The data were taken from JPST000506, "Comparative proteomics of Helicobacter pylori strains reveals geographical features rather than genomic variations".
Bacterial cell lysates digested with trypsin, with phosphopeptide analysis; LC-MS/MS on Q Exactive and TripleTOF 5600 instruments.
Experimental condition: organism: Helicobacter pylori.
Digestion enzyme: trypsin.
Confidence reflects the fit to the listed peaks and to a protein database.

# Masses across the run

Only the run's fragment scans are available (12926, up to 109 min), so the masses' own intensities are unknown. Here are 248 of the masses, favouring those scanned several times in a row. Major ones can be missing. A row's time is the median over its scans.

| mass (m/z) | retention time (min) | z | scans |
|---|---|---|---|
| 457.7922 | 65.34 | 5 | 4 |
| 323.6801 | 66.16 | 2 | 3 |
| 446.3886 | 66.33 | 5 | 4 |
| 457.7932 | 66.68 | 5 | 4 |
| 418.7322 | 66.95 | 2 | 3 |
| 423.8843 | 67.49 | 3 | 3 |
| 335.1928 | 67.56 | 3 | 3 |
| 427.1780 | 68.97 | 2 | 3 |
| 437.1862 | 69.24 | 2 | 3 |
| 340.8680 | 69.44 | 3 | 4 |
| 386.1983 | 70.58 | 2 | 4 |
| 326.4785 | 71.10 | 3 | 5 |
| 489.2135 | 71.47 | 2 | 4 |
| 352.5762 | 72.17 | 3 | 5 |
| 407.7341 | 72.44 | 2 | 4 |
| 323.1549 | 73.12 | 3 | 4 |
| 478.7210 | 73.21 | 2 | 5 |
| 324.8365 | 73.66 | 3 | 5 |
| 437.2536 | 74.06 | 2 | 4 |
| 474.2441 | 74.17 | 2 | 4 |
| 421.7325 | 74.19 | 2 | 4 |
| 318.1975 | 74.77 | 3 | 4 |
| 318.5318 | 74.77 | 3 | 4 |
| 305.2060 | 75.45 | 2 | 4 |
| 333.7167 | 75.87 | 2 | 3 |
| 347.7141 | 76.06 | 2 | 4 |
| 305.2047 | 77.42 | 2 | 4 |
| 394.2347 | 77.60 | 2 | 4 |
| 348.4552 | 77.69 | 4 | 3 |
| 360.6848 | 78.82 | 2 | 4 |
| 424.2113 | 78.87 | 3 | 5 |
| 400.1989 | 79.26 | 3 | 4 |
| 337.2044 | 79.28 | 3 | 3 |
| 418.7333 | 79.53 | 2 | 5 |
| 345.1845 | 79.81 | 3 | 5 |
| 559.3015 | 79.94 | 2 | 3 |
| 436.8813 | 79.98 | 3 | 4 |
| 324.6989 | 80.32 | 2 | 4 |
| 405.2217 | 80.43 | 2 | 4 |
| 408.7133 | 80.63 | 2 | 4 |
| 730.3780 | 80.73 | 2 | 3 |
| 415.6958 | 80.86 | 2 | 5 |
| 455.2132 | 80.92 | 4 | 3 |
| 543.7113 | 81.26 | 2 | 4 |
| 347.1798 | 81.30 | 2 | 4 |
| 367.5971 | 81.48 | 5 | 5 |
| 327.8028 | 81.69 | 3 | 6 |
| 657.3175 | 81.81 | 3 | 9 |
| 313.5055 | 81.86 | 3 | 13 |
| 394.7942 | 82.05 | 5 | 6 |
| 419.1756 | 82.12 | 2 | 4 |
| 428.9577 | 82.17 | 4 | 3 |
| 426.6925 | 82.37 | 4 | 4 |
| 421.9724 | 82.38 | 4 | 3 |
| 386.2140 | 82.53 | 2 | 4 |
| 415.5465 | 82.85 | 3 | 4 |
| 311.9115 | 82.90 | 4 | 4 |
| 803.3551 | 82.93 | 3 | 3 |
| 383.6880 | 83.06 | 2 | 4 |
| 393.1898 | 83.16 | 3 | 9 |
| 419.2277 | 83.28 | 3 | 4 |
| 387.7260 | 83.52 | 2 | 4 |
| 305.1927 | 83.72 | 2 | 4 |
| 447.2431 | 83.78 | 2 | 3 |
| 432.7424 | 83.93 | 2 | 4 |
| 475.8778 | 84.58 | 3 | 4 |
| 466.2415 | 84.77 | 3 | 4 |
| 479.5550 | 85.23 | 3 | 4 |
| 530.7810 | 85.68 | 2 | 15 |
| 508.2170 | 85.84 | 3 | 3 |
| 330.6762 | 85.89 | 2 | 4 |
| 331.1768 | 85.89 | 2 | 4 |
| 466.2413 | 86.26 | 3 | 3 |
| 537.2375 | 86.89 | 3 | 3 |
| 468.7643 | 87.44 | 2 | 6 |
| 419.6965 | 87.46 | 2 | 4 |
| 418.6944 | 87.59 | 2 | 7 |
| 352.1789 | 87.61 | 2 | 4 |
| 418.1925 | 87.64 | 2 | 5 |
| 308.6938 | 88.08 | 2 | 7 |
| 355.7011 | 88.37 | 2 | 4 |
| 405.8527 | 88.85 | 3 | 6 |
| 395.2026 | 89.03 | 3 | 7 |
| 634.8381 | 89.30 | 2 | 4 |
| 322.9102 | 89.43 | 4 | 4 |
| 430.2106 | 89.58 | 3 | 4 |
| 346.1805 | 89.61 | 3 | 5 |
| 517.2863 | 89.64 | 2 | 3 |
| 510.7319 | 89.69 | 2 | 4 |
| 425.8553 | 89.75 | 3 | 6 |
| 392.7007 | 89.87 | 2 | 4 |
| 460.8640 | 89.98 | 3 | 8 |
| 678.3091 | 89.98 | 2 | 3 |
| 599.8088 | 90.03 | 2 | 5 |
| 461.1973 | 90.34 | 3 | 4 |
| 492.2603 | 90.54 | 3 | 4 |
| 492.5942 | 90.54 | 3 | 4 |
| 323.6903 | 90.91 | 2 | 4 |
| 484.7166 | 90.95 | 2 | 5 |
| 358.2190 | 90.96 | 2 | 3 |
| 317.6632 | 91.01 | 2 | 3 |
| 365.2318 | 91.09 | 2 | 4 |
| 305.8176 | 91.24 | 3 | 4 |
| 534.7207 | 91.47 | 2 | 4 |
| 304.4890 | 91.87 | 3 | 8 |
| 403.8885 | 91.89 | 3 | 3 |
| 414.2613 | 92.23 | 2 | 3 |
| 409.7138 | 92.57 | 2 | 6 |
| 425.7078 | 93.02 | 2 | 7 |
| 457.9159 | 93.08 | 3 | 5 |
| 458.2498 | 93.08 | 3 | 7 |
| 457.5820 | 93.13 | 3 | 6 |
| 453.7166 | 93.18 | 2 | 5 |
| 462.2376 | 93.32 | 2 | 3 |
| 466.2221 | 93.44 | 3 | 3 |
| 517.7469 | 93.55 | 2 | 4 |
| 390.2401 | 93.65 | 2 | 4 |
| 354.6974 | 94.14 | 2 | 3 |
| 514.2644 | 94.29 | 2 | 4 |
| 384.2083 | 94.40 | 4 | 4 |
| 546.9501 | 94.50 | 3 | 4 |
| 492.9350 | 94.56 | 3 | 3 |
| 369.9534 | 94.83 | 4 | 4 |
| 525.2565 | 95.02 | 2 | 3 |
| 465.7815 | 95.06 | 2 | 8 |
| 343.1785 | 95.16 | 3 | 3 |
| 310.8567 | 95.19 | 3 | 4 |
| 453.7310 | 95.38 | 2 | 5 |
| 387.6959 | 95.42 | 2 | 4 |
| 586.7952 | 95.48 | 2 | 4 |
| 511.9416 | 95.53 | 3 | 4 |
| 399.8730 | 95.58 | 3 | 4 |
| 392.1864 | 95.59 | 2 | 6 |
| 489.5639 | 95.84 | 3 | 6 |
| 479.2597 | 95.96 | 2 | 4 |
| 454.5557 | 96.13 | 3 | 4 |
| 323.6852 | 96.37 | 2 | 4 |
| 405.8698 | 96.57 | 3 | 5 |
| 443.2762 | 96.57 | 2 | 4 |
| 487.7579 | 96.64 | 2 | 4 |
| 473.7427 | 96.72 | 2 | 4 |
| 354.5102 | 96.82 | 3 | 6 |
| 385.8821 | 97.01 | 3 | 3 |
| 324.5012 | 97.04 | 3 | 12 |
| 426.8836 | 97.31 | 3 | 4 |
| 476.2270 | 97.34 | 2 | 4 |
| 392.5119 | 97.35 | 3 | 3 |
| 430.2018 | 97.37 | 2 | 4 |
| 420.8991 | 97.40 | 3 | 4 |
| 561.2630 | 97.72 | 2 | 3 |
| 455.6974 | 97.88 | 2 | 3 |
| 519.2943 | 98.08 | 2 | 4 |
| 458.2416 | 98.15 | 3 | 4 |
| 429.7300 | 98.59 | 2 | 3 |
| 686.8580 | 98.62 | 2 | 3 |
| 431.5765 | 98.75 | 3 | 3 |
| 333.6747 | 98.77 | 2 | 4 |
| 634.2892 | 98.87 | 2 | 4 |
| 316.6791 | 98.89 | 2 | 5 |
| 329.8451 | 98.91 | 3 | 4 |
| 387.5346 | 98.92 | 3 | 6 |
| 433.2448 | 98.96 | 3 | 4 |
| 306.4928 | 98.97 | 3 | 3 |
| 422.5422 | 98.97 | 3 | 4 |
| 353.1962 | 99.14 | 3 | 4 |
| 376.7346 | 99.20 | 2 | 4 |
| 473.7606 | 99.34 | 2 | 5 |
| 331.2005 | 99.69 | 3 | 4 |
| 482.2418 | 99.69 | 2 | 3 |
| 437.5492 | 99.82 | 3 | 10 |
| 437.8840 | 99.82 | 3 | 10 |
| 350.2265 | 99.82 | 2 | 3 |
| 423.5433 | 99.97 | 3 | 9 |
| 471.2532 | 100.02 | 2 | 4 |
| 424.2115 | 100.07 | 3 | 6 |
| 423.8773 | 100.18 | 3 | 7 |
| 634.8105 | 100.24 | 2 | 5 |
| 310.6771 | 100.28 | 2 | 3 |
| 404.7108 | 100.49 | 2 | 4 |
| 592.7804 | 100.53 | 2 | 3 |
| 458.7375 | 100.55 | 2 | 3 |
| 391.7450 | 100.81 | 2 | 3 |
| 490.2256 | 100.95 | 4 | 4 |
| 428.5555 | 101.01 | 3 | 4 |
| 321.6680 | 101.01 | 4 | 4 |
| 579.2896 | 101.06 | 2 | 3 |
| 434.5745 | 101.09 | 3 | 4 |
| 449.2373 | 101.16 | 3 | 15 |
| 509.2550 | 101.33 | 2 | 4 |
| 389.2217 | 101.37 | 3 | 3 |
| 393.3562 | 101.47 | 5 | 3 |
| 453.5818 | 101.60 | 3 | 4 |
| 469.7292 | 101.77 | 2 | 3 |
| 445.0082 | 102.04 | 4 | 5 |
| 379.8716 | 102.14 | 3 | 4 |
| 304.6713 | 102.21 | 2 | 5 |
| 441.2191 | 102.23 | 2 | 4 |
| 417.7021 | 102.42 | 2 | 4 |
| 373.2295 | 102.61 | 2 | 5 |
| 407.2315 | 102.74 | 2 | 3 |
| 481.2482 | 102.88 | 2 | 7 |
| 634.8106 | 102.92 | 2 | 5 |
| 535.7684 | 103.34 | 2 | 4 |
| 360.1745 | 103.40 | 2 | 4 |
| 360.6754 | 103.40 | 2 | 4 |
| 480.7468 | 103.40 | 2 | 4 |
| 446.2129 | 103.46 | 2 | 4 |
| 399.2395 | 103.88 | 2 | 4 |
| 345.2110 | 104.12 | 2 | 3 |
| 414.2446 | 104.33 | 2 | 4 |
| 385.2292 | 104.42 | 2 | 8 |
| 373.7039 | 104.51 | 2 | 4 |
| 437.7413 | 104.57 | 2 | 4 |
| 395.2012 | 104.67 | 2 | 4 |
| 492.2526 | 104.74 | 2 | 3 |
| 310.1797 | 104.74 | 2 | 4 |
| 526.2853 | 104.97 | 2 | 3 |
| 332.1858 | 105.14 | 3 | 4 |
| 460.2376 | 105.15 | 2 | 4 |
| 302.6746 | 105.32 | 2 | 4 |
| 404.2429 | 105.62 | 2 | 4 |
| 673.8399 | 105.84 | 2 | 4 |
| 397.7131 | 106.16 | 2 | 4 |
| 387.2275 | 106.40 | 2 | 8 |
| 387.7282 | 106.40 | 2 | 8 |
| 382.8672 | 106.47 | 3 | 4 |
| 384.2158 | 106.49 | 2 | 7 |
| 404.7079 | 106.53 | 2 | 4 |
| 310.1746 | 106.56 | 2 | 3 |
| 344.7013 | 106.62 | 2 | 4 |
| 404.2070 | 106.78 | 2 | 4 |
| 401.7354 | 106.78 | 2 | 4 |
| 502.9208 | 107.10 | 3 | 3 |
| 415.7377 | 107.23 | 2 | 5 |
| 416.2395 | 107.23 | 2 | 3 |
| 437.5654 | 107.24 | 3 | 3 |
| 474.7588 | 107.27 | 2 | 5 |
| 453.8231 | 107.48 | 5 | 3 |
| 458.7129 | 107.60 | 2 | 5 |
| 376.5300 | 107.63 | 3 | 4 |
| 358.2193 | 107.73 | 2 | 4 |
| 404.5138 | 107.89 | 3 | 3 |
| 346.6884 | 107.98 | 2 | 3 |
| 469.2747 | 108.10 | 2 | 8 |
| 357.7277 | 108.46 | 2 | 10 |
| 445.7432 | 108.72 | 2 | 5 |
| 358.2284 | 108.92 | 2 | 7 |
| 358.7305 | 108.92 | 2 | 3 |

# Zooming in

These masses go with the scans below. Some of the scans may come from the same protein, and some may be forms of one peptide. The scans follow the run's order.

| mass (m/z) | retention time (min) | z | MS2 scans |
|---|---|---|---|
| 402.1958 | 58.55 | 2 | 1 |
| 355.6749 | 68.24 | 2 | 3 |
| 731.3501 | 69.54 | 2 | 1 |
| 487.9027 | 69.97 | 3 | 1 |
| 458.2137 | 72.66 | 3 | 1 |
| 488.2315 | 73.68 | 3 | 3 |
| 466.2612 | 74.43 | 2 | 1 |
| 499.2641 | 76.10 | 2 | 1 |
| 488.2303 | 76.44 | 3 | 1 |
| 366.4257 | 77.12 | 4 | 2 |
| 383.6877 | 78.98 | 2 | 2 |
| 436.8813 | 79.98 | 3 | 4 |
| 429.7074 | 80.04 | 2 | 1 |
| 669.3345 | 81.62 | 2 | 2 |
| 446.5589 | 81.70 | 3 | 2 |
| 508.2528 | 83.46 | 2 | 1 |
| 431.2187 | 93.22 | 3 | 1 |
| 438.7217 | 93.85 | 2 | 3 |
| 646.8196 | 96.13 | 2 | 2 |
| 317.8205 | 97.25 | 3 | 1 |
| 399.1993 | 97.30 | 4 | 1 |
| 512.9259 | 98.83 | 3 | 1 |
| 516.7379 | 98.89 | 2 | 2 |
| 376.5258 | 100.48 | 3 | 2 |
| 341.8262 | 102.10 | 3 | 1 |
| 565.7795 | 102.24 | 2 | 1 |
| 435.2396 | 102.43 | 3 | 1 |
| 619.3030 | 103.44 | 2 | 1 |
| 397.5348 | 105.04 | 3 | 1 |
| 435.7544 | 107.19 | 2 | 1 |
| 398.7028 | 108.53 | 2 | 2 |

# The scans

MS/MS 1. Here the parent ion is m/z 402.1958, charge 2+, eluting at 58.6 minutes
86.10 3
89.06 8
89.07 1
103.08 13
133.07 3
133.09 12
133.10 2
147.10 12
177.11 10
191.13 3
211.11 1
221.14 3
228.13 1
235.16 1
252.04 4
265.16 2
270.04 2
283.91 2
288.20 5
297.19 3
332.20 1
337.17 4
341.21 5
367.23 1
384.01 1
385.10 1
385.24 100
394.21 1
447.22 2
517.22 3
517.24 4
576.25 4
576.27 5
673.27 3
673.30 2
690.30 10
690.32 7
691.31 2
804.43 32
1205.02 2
Hits: {"INEDNAK": 0.90}
Protein: NAD(P)/FAD-dependent oxidoreductase (RGC53_06330, A0AAW8XE08)
Ion assignments:
* 86.10 = immonium L/I
* 211.11 = b2-NH3
* 228.13 = b2
* 332.20 = y3
* 447.22 = y4
* 576.27 = y5
* 673.27 = y6-NH3
* 690.30 = y6

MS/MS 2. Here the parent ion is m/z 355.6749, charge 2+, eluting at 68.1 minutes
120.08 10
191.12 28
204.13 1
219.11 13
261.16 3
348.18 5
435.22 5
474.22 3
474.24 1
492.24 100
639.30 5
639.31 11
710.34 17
Hits: {"AFGSSGGK": 0.99}
Protein: NAD(P)H-dependent oxidoreductase (F7218_07480, A0A5M8VN75)
Ion assignments:
* 120.08 = immonium F
* 191.12 = a2
* 219.11 = b2
* 261.16 = y3
* 348.18 = y4
* 435.22 = y5
* 474.24 = y6-H2O
* 492.24 = y6
* 639.31 = y7
* 710.34 = precursor

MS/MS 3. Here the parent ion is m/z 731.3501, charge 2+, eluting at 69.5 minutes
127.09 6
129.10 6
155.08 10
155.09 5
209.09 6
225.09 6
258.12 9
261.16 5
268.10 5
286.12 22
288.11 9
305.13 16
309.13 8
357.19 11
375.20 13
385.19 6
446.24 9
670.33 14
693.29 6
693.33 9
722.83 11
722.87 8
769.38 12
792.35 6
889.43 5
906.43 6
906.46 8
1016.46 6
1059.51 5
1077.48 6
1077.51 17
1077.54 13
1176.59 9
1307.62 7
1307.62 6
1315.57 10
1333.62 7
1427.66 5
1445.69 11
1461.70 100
Hits: {"GPMVGNHVSHANNK": 0.99}
Protein: a variant or close relative of Large ribosomal subunit protein bL28 (rpmB, P66142)
Ion assignments:
* 127.09 = a2
* 129.10 = y1-H2O
* 258.12 = a3
* 261.16 = y2
* 286.12 = b3
* 309.13 = int. GNH
* 357.19 = a4
* 375.20 = y3
* 385.19 = b4
* 446.24 = y4
* 670.33 = y6
* 693.33 = b7
* 722.83 = precursor-NH3^2
* 769.38 = y7
* 889.43 = y8-NH3
* 906.46 = y8
* 1016.46 = b10
* 1059.51 = y10-H2O
* 1077.51 = y10
* 1176.59 = y11
* 1307.62 = y12
* 1315.57 = b13
* 1461.70 = precursor

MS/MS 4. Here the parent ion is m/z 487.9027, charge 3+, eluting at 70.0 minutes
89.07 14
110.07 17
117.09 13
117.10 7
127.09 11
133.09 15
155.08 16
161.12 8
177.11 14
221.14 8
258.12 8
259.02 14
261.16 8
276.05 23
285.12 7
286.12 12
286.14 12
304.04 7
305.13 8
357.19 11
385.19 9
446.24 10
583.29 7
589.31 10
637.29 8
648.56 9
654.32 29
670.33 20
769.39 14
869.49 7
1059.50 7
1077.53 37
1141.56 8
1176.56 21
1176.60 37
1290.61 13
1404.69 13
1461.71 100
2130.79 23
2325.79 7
The same neutral mass as scan 3, at another charge and at about the same time. The peaks in common include scan 3's b3, b4, y2, y4, y6, y7, y10 and y11.
Hits: {"GPMVGNHVSHANNK": 0.99}
Protein: a variant or close relative of Large ribosomal subunit protein bL28 (rpmB, P66142)
Ion assignments:
* 110.07 = immonium H
* 155.08 = b2
* 261.16 = y2
* 286.12 = b3
* 357.19 = a4
* 385.19 = b4
* 446.24 = y4
* 583.29 = y5
* 654.32 = y12^2
* 670.33 = y6
* 769.39 = y7
* 1059.50 = y10-H2O
* 1077.53 = y10
* 1176.60 = y11
* 1290.61 = y12-NH3
* 1404.69 = y13
* 1461.71 = precursor

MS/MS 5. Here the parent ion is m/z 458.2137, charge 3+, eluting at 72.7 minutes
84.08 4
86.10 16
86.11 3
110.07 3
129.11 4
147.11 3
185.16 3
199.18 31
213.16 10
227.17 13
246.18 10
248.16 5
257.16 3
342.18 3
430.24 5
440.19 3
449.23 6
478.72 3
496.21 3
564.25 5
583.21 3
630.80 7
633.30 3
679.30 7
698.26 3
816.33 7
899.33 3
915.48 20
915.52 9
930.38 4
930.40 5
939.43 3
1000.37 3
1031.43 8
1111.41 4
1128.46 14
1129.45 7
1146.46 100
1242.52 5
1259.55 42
Hits: {"IIDTNHDDSNTK": 0.99}
Protein: 6-phosphogluconolactonase (pgl, A0AAD1DCH5)
Ion assignments:
* 86.10 = immonium L/I
* 199.18 = a2
* 227.17 = b2
* 248.16 = y2
* 449.23 = y4
* 564.25 = y5
* 679.30 = y6
* 816.33 = y7
* 930.38 = y8
* 1031.43 = y9
* 1128.46 = y10-H2O
* 1129.45 = y10-NH3
* 1146.46 = y10
* 1242.52 = y11-NH3
* 1259.55 = y11

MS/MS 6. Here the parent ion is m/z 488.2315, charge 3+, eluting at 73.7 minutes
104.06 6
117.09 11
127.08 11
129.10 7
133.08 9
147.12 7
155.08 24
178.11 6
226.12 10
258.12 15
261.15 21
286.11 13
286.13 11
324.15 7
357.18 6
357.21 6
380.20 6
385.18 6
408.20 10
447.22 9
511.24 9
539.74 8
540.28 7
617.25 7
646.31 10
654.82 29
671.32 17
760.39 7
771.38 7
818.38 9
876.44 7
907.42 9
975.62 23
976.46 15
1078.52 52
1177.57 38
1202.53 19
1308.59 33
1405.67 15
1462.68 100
Compared with scan 4, this peptide measures about 0.99 Da heavier. Recurring here: that scan's b2 and y2. Shifted by that mass, divided by the ion's charge: that scan's y4 to 447.22, y6 to 671.32, y10 to 1078.52, y11 to 1177.57, y12^2 to 654.82.
Hits: {"GPMVGNHVSHAN[+0.9840]NK": 0.95}
Protein: a variant or close relative of Large ribosomal subunit protein bL28 (rpmB, P66142)
Ion assignments:
* 127.08 = a2
* 129.10 = y1-H2O
* 155.08 = b2
* 258.12 = a3
* 261.15 = y2
* 408.20 = int. VGNH
* 447.22 = y4
* 511.24 = y9^2
* 646.31 = y12-NH3^2
* 654.82 = y12^2
* 671.32 = y6
* 1078.52 = y10
* 1177.57 = y11
* 1202.53 = b12
* 1308.59 = y12
* 1405.67 = y13
* 1462.68 = precursor

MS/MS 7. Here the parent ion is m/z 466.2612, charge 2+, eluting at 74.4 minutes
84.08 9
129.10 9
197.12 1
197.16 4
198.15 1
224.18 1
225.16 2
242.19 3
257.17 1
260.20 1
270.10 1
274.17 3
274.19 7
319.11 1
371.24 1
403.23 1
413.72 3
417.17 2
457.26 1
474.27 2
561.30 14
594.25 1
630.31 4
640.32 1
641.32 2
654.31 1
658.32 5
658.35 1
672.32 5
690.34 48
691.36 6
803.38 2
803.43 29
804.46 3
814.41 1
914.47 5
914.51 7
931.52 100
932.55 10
Hits: {"KIESAEVR": 0.99}
Protein: Probable ATP-binding protein YbiT (B0X41_02660, A0AB36KGP9)
Ion assignments:
* 224.18 = b2-H2O
* 225.16 = b2-NH3
* 242.19 = b2
* 274.19 = y2
* 403.23 = y3
* 457.26 = precursor-H2O^2
* 474.27 = y4
* 561.30 = y5
* 640.32 = b6-H2O
* 641.32 = b6-NH3
* 658.35 = b6
* 672.32 = y6-H2O
* 690.34 = y6
* 803.43 = y7
* 931.52 = precursor

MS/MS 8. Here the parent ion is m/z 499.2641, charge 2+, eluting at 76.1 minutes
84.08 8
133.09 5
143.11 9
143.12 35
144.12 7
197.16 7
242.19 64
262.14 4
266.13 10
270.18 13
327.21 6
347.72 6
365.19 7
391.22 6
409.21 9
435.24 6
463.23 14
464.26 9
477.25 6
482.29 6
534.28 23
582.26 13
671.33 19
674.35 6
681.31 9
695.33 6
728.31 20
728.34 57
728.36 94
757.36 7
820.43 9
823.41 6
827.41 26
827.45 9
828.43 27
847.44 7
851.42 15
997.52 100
Hits: {"[+57.0215]-IVGHAC[+57.0215]GVK": 0.80}
Protein: Aconitate hydratase B (acnB, P56418), if the peptide is right
Ion assignments:
* 84.08 = immonium K-NH3
* 143.12 = a1
* 242.19 = a2
* 266.13 = int. GHA
* 270.18 = b2
* 327.21 = b3
* 463.23 = y4
* 464.26 = b4
* 534.28 = y5
* 671.33 = y6
* 695.33 = b6
* 728.34 = y7
* 827.41 = y8
* 851.42 = b8
* 997.52 = precursor

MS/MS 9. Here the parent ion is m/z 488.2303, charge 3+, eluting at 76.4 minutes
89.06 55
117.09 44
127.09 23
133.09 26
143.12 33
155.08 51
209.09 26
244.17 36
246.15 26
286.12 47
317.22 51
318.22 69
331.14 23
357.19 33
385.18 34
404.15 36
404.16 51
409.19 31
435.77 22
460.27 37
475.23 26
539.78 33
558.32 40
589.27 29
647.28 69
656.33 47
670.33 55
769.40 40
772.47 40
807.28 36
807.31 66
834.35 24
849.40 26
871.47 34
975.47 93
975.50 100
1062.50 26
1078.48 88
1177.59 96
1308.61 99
Hits: unidentified

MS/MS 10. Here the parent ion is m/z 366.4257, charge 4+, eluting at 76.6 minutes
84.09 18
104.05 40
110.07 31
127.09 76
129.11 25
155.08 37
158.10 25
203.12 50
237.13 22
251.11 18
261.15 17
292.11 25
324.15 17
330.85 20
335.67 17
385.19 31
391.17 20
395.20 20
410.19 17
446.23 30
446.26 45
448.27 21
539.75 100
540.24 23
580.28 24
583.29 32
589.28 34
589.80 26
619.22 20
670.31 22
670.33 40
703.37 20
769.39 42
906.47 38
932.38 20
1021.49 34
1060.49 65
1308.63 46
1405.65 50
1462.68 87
The same neutral mass as scan 6, at another charge, but 3 min later. A modification may sit on another residue here, which would move the fragments between the two sites. Shared peaks include scan 6's b2, y2 and y13.
Hits: {"GPMVGN[+0.9840]HVSHANNK": 0.95}
Protein: a variant or close relative of Large ribosomal subunit protein bL28 (rpmB, P66142)
Ion assignments:
* 104.05 = immonium M
* 110.07 = immonium H
* 127.09 = a2
* 155.08 = b2
* 237.13 = int. HV
* 261.15 = y2
* 335.67 = y6^2
* 385.19 = b4
* 395.20 = int. VSHA
* 446.23 = y4
* 539.75 = y10^2
* 580.28 = y11-H2O^2
* 583.29 = y5
* 589.28 = y11^2
* 670.33 = y6
* 769.39 = y7
* 906.47 = y8
* 1021.49 = y9
* 1060.49 = y10-H2O
* 1308.63 = y12
* 1405.65 = y13
* 1462.68 = precursor

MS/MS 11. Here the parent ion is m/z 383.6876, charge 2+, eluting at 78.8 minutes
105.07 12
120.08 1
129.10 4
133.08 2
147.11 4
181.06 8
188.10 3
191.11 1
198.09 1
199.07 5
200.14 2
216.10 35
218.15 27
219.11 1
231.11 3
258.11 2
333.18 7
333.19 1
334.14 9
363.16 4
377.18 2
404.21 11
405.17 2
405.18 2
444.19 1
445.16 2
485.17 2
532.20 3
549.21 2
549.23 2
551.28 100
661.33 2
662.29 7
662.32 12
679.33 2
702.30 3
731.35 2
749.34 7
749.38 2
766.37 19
Hits: {"SQFADAK": 0.99}
Protein: Large ribosomal subunit protein uL10 (rplJ, P56036)
Ion assignments:
* 129.10 = y1-H2O
* 147.11 = y1
* 188.10 = a2
* 198.09 = b2-H2O
* 199.07 = b2-NH3
* 200.14 = y2-H2O
* 216.10 = b2
* 218.15 = y2
* 219.11 = int. FA
* 333.18 = y3
* 334.14 = int. FAD
* 363.16 = b3
* 404.21 = y4
* 532.20 = b5-NH3
* 549.23 = b5
* 551.28 = y5
* 661.33 = y6-H2O
* 662.32 = y6-NH3
* 679.33 = y6
* 766.37 = precursor

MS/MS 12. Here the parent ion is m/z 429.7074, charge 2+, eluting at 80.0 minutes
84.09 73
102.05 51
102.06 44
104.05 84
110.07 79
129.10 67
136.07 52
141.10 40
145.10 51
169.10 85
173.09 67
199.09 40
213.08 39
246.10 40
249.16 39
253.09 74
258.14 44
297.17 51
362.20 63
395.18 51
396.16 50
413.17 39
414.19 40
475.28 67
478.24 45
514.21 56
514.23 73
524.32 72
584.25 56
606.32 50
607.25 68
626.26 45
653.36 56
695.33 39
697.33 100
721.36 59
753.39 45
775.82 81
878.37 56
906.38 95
Hits: {"HDLSMQK": 0.90}
Protein: Peptidylprolyl isomerase (F7218_04270, A0A7K1P075)
Ion assignments:
* 104.05 = immonium M
* 110.07 = immonium H
* 129.10 = y1-H2O
* 253.09 = b2
* 258.14 = y2-NH3
* 584.25 = b5
* 606.32 = y5
* 721.36 = y6

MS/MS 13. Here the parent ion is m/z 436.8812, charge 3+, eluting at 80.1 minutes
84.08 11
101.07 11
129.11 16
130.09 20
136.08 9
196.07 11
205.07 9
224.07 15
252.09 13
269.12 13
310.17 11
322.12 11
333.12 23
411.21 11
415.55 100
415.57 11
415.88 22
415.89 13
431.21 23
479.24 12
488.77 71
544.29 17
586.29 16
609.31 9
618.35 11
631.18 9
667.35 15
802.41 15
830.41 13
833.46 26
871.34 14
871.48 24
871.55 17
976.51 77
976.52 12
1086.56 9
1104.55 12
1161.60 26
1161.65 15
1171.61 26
Hits: {"M[+15.9949]GQPNRPTTYK": 0.90}
Protein: NAD(P)/FAD-dependent oxidoreductase (RGC53_06330, A0AAW8XE08)
Ion assignments:
* 101.07 = immonium Q
* 136.08 = immonium Y
* 205.07 = b2
* 269.12 = b3-CH4SO
* 310.17 = y2
* 333.12 = b3
* 415.55 = precursor-CH4SO^3
* 431.21 = precursor-NH3^3
* 488.77 = y8^2
* 976.52 = y8
* 1086.56 = y9-H2O
* 1161.60 = y10

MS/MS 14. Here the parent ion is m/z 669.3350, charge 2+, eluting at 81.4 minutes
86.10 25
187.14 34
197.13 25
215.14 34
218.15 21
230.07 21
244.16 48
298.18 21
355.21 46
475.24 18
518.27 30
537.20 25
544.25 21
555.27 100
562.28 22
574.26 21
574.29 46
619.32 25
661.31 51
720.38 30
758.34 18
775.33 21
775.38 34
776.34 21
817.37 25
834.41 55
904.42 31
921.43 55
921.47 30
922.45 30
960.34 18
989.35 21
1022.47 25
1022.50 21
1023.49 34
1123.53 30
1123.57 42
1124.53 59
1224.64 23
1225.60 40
Hits: {"ITTTSNTTYHAK": 0.99}
Protein: NAD(P)/FAD-dependent oxidoreductase (RGC53_06330, A0AAW8XE08)
Ion assignments:
* 86.10 = immonium L/I
* 187.14 = a2
* 197.13 = b2-H2O
* 215.14 = b2
* 218.15 = y2
* 355.21 = y3
* 518.27 = y4
* 562.28 = y10^2
* 619.32 = y5
* 720.38 = y6
* 817.37 = y7-NH3
* 834.41 = y7
* 904.42 = y8-NH3
* 921.43 = y8
* 1022.50 = y9
* 1123.53 = y10

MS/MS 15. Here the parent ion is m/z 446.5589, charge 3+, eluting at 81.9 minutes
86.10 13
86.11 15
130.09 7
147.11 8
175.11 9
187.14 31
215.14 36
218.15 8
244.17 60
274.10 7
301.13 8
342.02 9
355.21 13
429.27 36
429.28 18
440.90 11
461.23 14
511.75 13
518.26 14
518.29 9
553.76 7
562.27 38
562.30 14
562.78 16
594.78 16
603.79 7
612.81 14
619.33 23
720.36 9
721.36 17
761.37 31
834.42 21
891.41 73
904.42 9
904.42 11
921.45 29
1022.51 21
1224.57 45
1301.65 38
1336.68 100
Same neutral mass as scan 14, in a different charge state. Recurring here: scan 14's b2, y2, y3, y5, y6, y7 and y10^2.
Hits: {"ITTTSNTTYHAK": 0.99}
Protein: NAD(P)/FAD-dependent oxidoreductase (RGC53_06330, A0AAW8XE08)
Ion assignments:
* 86.10 = immonium L/I
* 130.09 = y1-NH3
* 187.14 = a2
* 215.14 = b2
* 218.15 = y2
* 355.21 = y3
* 461.23 = y8^2
* 511.75 = y9^2
* 553.76 = y10-NH3^2
* 562.27 = y10^2
* 603.79 = y11-H2O^2
* 619.33 = y5
* 720.36 = y6
* 834.42 = y7
* 904.42 = y8-NH3
* 921.45 = y8
* 1224.57 = y11

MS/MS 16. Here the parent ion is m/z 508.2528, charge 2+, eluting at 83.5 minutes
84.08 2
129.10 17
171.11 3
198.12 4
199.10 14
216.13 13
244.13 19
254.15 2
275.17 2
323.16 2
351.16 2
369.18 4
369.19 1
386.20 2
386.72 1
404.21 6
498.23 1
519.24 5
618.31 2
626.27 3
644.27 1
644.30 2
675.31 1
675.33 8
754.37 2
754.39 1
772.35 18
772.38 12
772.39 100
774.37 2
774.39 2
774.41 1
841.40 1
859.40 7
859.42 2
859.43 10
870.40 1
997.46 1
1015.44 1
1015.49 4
Hits: {"[+57.0215]-VSPGVDEGAK": 0.85}
Protein: Aconitate hydratase B (acnB, P56418)
Ion assignments:
* 84.08 = immonium K-NH3
* 129.10 = a1
* 216.13 = a2
* 244.13 = b2
* 254.15 = int. PGV
* 275.17 = y3
* 369.18 = int. PGVD
* 386.20 = y4-H2O
* 404.21 = y4
* 519.24 = y5
* 618.31 = y6
* 675.33 = y7
* 754.37 = y8-H2O
* 772.39 = y8
* 841.40 = y9-H2O
* 859.42 = y9

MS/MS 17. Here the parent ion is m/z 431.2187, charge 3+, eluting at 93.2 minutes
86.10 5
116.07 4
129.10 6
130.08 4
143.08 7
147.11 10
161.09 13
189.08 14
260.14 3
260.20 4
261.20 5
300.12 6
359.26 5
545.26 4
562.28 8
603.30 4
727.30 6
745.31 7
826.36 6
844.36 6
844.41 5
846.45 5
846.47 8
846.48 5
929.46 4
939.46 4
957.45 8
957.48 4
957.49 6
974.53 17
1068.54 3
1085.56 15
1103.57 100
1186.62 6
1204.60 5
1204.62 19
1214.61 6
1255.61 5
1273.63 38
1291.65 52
Hits: {"STEQSERDVIK": 0.99}
Protein: Arginase (B0X41_01800, A0AB36KDH7)
Ion assignments:
* 86.10 = immonium L/I
* 129.10 = y1-H2O
* 130.08 = y1-NH3
* 147.11 = y1
* 189.08 = b2
* 260.20 = y2
* 300.12 = b3-H2O
* 359.26 = y3
* 846.47 = y7
* 957.49 = y8-NH3
* 974.53 = y8
* 1085.56 = y9-H2O
* 1103.57 = y9
* 1186.62 = y10-H2O
* 1204.62 = y10
* 1291.65 = precursor

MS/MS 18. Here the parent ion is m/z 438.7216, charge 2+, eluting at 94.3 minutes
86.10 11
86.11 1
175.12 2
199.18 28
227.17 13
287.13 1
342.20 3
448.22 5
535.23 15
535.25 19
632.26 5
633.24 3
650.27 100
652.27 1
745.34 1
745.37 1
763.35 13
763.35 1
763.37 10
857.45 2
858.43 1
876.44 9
Hits: {"LLDSGSER": 0.99}
Protein: NADH-quinone oxidoreductase subunit I (nuoI, Q9ZJV9)
Ion assignments:
* 86.10 = immonium L/I
* 175.12 = y1
* 199.18 = a2
* 227.17 = b2
* 287.13 = y2-NH3
* 342.20 = b3
* 448.22 = y4
* 535.25 = y5
* 632.26 = y6-H2O
* 633.24 = y6-NH3
* 650.27 = y6
* 745.34 = y7-H2O
* 763.35 = y7
* 876.44 = precursor

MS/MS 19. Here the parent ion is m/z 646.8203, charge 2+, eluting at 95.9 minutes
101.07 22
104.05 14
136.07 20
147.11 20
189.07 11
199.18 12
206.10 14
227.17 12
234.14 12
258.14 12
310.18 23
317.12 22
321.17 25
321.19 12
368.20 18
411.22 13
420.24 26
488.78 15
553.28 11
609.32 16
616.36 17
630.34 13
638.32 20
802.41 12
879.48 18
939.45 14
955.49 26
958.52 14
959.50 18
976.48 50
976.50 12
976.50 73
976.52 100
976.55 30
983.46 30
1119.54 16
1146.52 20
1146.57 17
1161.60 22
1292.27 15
Against scan 13, this peptide measures about 16.00 Da lighter. Shared peaks include scan 13's y2, y8 and y10. Shifted by that mass: that scan's b2 to 189.07, b3 to 317.12.
Hits: {"MGQPNRPTTYK": 0.99}
Protein: NAD(P)/FAD-dependent oxidoreductase (RGC53_06330, A0AAW8XE08)
Ion assignments:
* 104.05 = immonium M
* 136.07 = immonium Y
* 147.11 = y1
* 189.07 = b2
* 310.18 = y2
* 317.12 = b3
* 368.20 = int. PNR
* 411.22 = y3
* 609.32 = y5
* 638.32 = precursor-NH3^2
* 879.48 = y7
* 958.52 = y8-H2O
* 959.50 = y8-NH3
* 976.52 = y8
* 983.46 = b9
* 1146.52 = b10
* 1161.60 = y10

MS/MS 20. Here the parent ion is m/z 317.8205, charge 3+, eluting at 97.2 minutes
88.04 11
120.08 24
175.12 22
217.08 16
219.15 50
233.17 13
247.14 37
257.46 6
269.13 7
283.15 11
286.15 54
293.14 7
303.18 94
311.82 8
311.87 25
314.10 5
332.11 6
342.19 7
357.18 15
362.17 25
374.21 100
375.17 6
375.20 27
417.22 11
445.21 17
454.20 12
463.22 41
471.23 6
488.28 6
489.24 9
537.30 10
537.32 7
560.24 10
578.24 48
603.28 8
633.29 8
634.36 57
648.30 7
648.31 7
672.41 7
Hits: {"FVDTDAQR": 0.99}
Protein: a variant or close relative of Trigger factor (tig, P56420)
Ion assignments:
* 120.08 = immonium F
* 175.12 = y1
* 217.08 = int. DT
* 219.15 = a2
* 247.14 = b2
* 286.15 = y2-NH3
* 303.18 = y2
* 311.82 = precursor-H2O^3
* 314.10 = int. DTD-H2O
* 332.11 = int. DTD
* 357.18 = y3-NH3
* 362.17 = b3
* 374.21 = y3
* 445.21 = b4-H2O
* 463.22 = b4
* 471.23 = y4-H2O
* 489.24 = y4
* 560.24 = b5-H2O
* 578.24 = b5

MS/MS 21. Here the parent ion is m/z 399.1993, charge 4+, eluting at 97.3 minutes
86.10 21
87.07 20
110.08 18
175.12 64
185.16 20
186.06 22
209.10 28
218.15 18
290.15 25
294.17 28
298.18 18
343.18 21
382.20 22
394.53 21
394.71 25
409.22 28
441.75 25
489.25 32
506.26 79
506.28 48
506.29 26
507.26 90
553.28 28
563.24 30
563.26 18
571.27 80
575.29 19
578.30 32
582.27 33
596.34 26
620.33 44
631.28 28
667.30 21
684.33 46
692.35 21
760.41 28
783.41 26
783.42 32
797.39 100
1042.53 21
Hits: {"RHEGTMVVISH[+57.0215]DR": 0.70}
Protein: Probable ATP-binding protein YbiT (B0X41_02660, A0AB36KGP9), if the peptide is right
Ion assignments:
* 175.12 = y1
* 290.15 = y2
* 294.17 = b2
* 394.71 = precursor-H2O^4
* 441.75 = y7^2
* 507.26 = y8^2
* 563.26 = b5-H2O
* 571.27 = y4
* 667.30 = y5-NH3
* 684.33 = y5
* 783.41 = y6
* 797.39 = precursor^2

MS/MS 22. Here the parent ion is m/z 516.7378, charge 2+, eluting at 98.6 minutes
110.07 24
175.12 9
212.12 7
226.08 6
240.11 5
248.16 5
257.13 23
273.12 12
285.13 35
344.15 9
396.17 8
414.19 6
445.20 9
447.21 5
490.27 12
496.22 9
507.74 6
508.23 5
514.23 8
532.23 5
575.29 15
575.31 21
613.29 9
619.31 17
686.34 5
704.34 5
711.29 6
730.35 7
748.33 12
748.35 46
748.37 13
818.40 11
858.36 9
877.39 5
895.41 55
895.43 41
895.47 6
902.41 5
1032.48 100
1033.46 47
Hits: {"HFEESVER": 0.99}
Protein: Peptidylprolyl isomerase (F7218_04270, A0A7K1P075)
Ion assignments:
* 110.07 = immonium H
* 175.12 = y1
* 257.13 = a2
* 285.13 = b2
* 396.17 = b3-H2O
* 414.19 = b3
* 490.27 = y4
* 507.74 = precursor-H2O^2
* 508.23 = precursor-NH3^2
* 619.31 = y5
* 730.35 = y6-H2O
* 748.35 = y6
* 858.36 = b7
* 895.41 = y7

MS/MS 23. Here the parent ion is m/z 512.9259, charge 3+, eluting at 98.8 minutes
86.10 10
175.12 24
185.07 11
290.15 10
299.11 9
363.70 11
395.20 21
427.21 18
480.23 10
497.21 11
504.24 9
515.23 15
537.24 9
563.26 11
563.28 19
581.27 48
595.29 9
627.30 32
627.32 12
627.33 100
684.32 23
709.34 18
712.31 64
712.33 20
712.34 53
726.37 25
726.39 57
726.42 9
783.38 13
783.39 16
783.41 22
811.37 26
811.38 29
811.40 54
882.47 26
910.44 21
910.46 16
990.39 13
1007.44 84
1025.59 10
Hits: {"RHEGTMVVISHDR": 0.99}
Protein: Probable ATP-binding protein YbiT (B0X41_02660, A0AB36KGP9)
Ion assignments:
* 175.12 = y1
* 290.15 = y2
* 363.70 = y6^2
* 427.21 = y3
* 480.23 = b4
* 497.21 = y4-NH3
* 563.26 = b5-H2O
* 581.27 = b5
* 627.32 = y5
* 684.32 = a6
* 712.31 = b6
* 726.39 = y6
* 783.39 = a7
* 811.38 = b7
* 910.46 = b8

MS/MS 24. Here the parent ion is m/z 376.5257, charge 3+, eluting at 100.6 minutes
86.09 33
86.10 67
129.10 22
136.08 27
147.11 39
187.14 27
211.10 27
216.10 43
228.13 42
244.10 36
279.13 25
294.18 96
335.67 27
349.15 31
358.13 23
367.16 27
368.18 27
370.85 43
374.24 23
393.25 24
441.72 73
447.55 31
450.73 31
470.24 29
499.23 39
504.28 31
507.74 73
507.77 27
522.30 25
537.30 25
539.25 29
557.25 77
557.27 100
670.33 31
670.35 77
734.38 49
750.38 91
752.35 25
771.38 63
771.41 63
Hits: {"LNETLSDHAK": 0.99}
Protein: NAD(P)H-dependent oxidoreductase (F7218_07480, A0A5M8VN75)
Ion assignments:
* 129.10 = y1-H2O
* 147.11 = y1
* 211.10 = b2-NH3
* 228.13 = b2
* 279.13 = y5^2
* 335.67 = y6^2
* 370.85 = precursor-NH3^3
* 441.72 = y8-H2O^2
* 450.73 = y8^2
* 470.24 = y4
* 499.23 = y9-NH3^2
* 507.74 = y9^2
* 539.25 = y5-H2O
* 557.27 = y5
* 670.35 = y6
* 771.41 = y7

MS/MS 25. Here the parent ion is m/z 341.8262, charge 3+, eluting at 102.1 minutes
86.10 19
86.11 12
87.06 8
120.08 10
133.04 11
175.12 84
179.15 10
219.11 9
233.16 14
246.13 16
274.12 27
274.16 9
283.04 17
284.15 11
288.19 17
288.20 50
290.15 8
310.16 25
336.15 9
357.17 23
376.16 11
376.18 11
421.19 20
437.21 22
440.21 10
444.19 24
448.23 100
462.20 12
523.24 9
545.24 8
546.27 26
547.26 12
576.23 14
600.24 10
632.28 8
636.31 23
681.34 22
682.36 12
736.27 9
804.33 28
Hits: {"IC[+57.0215]TSNC[+57.0215]IR": 0.98}
Protein: NADH-quinone oxidoreductase subunit I (nuoI, Q9ZJV9)
Ion assignments:
* 86.10 = immonium L/I
* 133.04 = immonium C(cam)
* 175.12 = y1
* 246.13 = a2
* 274.12 = b2
* 288.20 = y2
* 336.15 = precursor-NH3^3
* 444.19 = b4-H2O
* 448.23 = y3
* 462.20 = b4
* 545.24 = y4-NH3
* 576.23 = b5
* 632.28 = y5-NH3
* 736.27 = b6

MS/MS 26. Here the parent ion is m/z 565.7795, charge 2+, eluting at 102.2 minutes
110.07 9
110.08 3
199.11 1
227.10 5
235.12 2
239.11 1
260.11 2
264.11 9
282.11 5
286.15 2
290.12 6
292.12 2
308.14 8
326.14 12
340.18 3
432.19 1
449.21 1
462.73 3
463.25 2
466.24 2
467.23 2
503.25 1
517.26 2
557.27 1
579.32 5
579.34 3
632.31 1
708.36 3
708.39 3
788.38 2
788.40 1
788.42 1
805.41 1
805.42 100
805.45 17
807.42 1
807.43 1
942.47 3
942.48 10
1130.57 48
Hits: {"STHPEIYQR": 0.99}
Protein: Lipid A biosynthesis lauroyl acyltransferase (HG562_01665, A0AAE7P658)
Ion assignments:
* 110.07 = immonium H
* 199.11 = int. PE-CO
* 227.10 = int. PE
* 235.12 = int. HP
* 286.15 = y2-NH3
* 308.14 = b3-H2O
* 326.14 = b3
* 340.18 = int. PEI
* 449.21 = y3-NH3
* 462.73 = y7-H2O^2
* 466.24 = y3
* 557.27 = precursor-NH3^2
* 579.32 = y4
* 708.36 = y5
* 788.40 = y6-NH3
* 805.42 = y6
* 942.48 = y7

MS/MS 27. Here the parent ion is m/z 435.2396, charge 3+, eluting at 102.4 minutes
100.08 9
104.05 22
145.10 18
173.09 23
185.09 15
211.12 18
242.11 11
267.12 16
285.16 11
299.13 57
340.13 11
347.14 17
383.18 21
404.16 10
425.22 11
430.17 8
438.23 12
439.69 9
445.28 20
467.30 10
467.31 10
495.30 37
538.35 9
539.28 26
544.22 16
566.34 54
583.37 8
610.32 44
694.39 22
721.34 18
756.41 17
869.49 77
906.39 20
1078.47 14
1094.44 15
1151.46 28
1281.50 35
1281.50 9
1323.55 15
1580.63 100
Hits: {"[+57.0215]-ARPLAQATYQK": 0.70}
Protein: a variant or close relative of Tryptophan--tRNA ligase (trpS, A0ABD7CDE8), if the peptide is right
Ion assignments:
* 285.16 = b2
* 438.23 = y3
* 467.31 = a4
* 495.30 = b4
* 538.35 = a5
* 539.28 = y4
* 566.34 = b5
* 610.32 = y5
* 694.39 = b6
* 721.34 = y6-NH3

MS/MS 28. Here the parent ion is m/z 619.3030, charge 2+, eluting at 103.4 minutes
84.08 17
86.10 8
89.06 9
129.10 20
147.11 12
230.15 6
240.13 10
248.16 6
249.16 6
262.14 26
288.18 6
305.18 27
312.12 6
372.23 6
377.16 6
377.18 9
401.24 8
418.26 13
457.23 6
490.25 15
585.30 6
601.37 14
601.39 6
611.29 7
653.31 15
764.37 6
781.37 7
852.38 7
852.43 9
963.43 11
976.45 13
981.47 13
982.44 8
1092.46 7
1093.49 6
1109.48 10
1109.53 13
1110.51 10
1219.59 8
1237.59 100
Hits: {"KQEAQYLDDK": 0.99}
Protein: Flagellar L-ring protein (flgH, A0A0L6D7T0)
Ion assignments:
* 147.11 = y1
* 240.13 = b2-NH3
* 262.14 = y2
* 490.25 = y4
* 585.30 = b5
* 653.31 = y5
* 781.37 = y6
* 963.43 = y8-H2O
* 976.45 = b8
* 981.47 = y8
* 1109.53 = y9

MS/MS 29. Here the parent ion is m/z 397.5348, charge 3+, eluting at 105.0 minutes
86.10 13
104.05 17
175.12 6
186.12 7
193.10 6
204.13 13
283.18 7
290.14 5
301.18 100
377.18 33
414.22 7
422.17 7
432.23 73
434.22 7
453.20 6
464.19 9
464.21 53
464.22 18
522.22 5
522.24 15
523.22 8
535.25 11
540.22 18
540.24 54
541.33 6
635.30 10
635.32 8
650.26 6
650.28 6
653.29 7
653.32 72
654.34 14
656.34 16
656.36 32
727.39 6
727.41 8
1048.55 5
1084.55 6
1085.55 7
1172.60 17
Hits: {"[+57.0215]-KLLEDASSDR": 0.50, "K[+57.0215]LLEDASSDR": 0.40}
These differ only in where the modification sits.
Protein: ATP synthase epsilon chain (atpC, Q9ZK82)
Ion assignments under the best match:
* 86.10 = immonium L/I
* 175.12 = y1
* 186.12 = b1
* 290.14 = y2
* 377.18 = y3
* 464.21 = y4
* 535.25 = y5
* 541.33 = b4
* 650.28 = y6
* 656.36 = b5
* 727.39 = b6

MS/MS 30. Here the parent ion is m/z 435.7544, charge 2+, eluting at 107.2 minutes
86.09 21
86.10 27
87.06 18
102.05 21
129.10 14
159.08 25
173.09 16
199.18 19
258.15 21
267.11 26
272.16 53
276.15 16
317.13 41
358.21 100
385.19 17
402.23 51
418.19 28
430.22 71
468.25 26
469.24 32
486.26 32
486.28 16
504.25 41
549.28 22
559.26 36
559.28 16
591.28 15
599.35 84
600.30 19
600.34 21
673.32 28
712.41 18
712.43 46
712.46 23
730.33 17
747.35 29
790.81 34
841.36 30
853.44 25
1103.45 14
Hits: {"SALIQPNK": 0.75, "SALLQPNK": 0.20}
The sequence fits with Ile and with Leu.
Protein: a variant or close relative of DNA 3'-5' helicase (F7218_06520, A0A7K1P1N3)
Ion assignments under the best match:
* 86.09 = immonium L/I
* 129.10 = y1-H2O
* 159.08 = b2
* 272.16 = b3
* 358.21 = y3
* 469.24 = y4-NH3
* 486.26 = y4
* 599.35 = y5
* 712.43 = y6

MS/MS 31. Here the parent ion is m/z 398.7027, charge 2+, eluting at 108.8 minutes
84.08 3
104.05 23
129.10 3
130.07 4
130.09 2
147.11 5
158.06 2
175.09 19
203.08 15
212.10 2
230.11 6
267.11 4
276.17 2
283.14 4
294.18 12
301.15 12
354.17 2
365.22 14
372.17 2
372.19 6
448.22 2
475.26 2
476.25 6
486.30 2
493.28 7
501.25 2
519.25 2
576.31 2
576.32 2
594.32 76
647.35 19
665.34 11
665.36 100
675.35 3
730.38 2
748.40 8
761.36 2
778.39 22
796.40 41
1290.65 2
Hits: {"MATQAFK": 0.99}
Protein: Putative beta-lactamase HcpD (hcpD, O24968)
Ion assignments:
* 104.05 = immonium M
* 129.10 = y1-H2O
* 130.09 = y1-NH3
* 147.11 = y1
* 175.09 = a2
* 203.08 = b2
* 212.10 = int. TQ-H2O
* 230.11 = int. TQ
* 276.17 = y2-H2O
* 283.14 = int. ATQ-H2O
* 294.18 = y2
* 301.15 = int. ATQ
* 365.22 = y3
* 372.19 = int. ATQA
* 448.22 = int. TQAF
* 476.25 = y4-NH3
* 493.28 = y4
* 576.32 = y5-H2O
* 594.32 = y5
* 647.35 = y6-H2O
* 665.36 = y6
* 796.40 = precursor

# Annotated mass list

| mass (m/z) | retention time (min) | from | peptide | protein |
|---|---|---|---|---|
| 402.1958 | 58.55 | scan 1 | INEDNAK | NAD(P)/FAD-dependent oxidoreductase (A0AAW8XE08) |
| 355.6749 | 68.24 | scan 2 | AFGSSGGK | NAD(P)H-dependent oxidoreductase (A0A5M8VN75) |
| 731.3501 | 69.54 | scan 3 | GPMVGNHVSHANNK | a variant or close relative of rpmB |
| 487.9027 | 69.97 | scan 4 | GPMVGNHVSHANNK | a variant or close relative of rpmB |
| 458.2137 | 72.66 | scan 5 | IIDTNHDDSNTK | pgl |
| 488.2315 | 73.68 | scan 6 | GPMVGNHVSHAN[+0.9840]NK | a variant or close relative of rpmB |
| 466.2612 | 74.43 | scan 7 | KIESAEVR | Probable ATP-binding protein YbiT (A0AB36KGP9) |
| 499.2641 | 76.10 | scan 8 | [+57.0215]-IVGHAC[+57.0215]GVK (uncertain) | acnB, if the peptide is right |
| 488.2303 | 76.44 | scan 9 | unknown | - |
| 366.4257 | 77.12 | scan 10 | GPMVGN[+0.9840]HVSHANNK | a variant or close relative of rpmB |
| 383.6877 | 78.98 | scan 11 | SQFADAK | rplJ |
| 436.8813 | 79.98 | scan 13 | M[+15.9949]GQPNRPTTYK | NAD(P)/FAD-dependent oxidoreductase (A0AAW8XE08) |
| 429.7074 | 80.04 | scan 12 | HDLSMQK | Peptidylprolyl isomerase (A0A7K1P075) |
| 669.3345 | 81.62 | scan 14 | ITTTSNTTYHAK | NAD(P)/FAD-dependent oxidoreductase (A0AAW8XE08) |
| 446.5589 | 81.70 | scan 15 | ITTTSNTTYHAK | NAD(P)/FAD-dependent oxidoreductase (A0AAW8XE08) |
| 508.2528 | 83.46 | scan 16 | [+57.0215]-VSPGVDEGAK | acnB |
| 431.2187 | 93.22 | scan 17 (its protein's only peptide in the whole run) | STEQSERDVIK | Arginase (A0AB36KDH7) (rests on one peptide) |
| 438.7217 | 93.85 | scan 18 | LLDSGSER | nuoI |
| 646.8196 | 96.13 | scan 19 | MGQPNRPTTYK | NAD(P)/FAD-dependent oxidoreductase (A0AAW8XE08) |
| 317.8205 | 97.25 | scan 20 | FVDTDAQR | a variant or close relative of tig |
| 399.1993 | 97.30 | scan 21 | RHEGTMVVISH[+57.0215]DR (uncertain) | Probable ATP-binding protein YbiT (A0AB36KGP9), if the peptide is right |
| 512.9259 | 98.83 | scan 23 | RHEGTMVVISHDR | Probable ATP-binding protein YbiT (A0AB36KGP9) |
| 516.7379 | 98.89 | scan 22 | HFEESVER | Peptidylprolyl isomerase (A0A7K1P075) |
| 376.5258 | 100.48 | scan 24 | LNETLSDHAK | NAD(P)H-dependent oxidoreductase (A0A5M8VN75) |
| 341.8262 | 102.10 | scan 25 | IC[+57.0215]TSNC[+57.0215]IR | nuoI |
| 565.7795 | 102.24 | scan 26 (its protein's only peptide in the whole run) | STHPEIYQR | Lipid A biosynthesis lauroyl acyltransferase (A0AAE7P658) (rests on one peptide) |
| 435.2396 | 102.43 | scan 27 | [+57.0215]-ARPLAQATYQK (uncertain) | a variant or close relative of trpS, if the peptide is right |
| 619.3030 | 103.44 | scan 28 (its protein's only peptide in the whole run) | KQEAQYLDDK | flgH (rests on one peptide) |
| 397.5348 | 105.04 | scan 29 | [+57.0215]-KLLEDASSDR (site uncertain) | atpC |
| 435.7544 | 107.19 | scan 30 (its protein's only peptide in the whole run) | SALIQPNK (I or L uncertain) | a variant or close relative of DNA 3'-5' helicase (A0A7K1P1N3) (rests on one peptide) |
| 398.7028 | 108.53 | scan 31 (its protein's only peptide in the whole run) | MATQAFK | hcpD (rests on one peptide) |

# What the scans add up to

- Scans 1, 13, 14, 15 and 19: 3 peptides of NAD(P)/FAD-dependent oxidoreductase (RGC53_06330, A0AAW8XE08). These scans cover residues 113-124, 133-143 and 199-205 of its 324 residues.
- Scans 2 and 24: 2 peptides of NAD(P)H-dependent oxidoreductase (F7218_07480, A0A5M8VN75). These scans cover residues 12-29 of its 194 residues.
- Scans 7 and 23: 2 peptides of Probable ATP-binding protein YbiT (B0X41_02660, A0AB36KGP9). These scans cover residues 202-214 and 413-420 of its 533 residues. Scan 21 may belong here too.
- Scans 12 and 22: 2 peptides of Peptidylprolyl isomerase (F7218_04270, A0A7K1P075). These scans cover residues 151-158 and 276-282 of its 487 residues.
- Scans 18 and 25: 2 peptides of NADH-quinone oxidoreductase subunit I (nuoI, Q9ZJV9). These scans cover residues 74-81 and 91-98 of its 220 residues.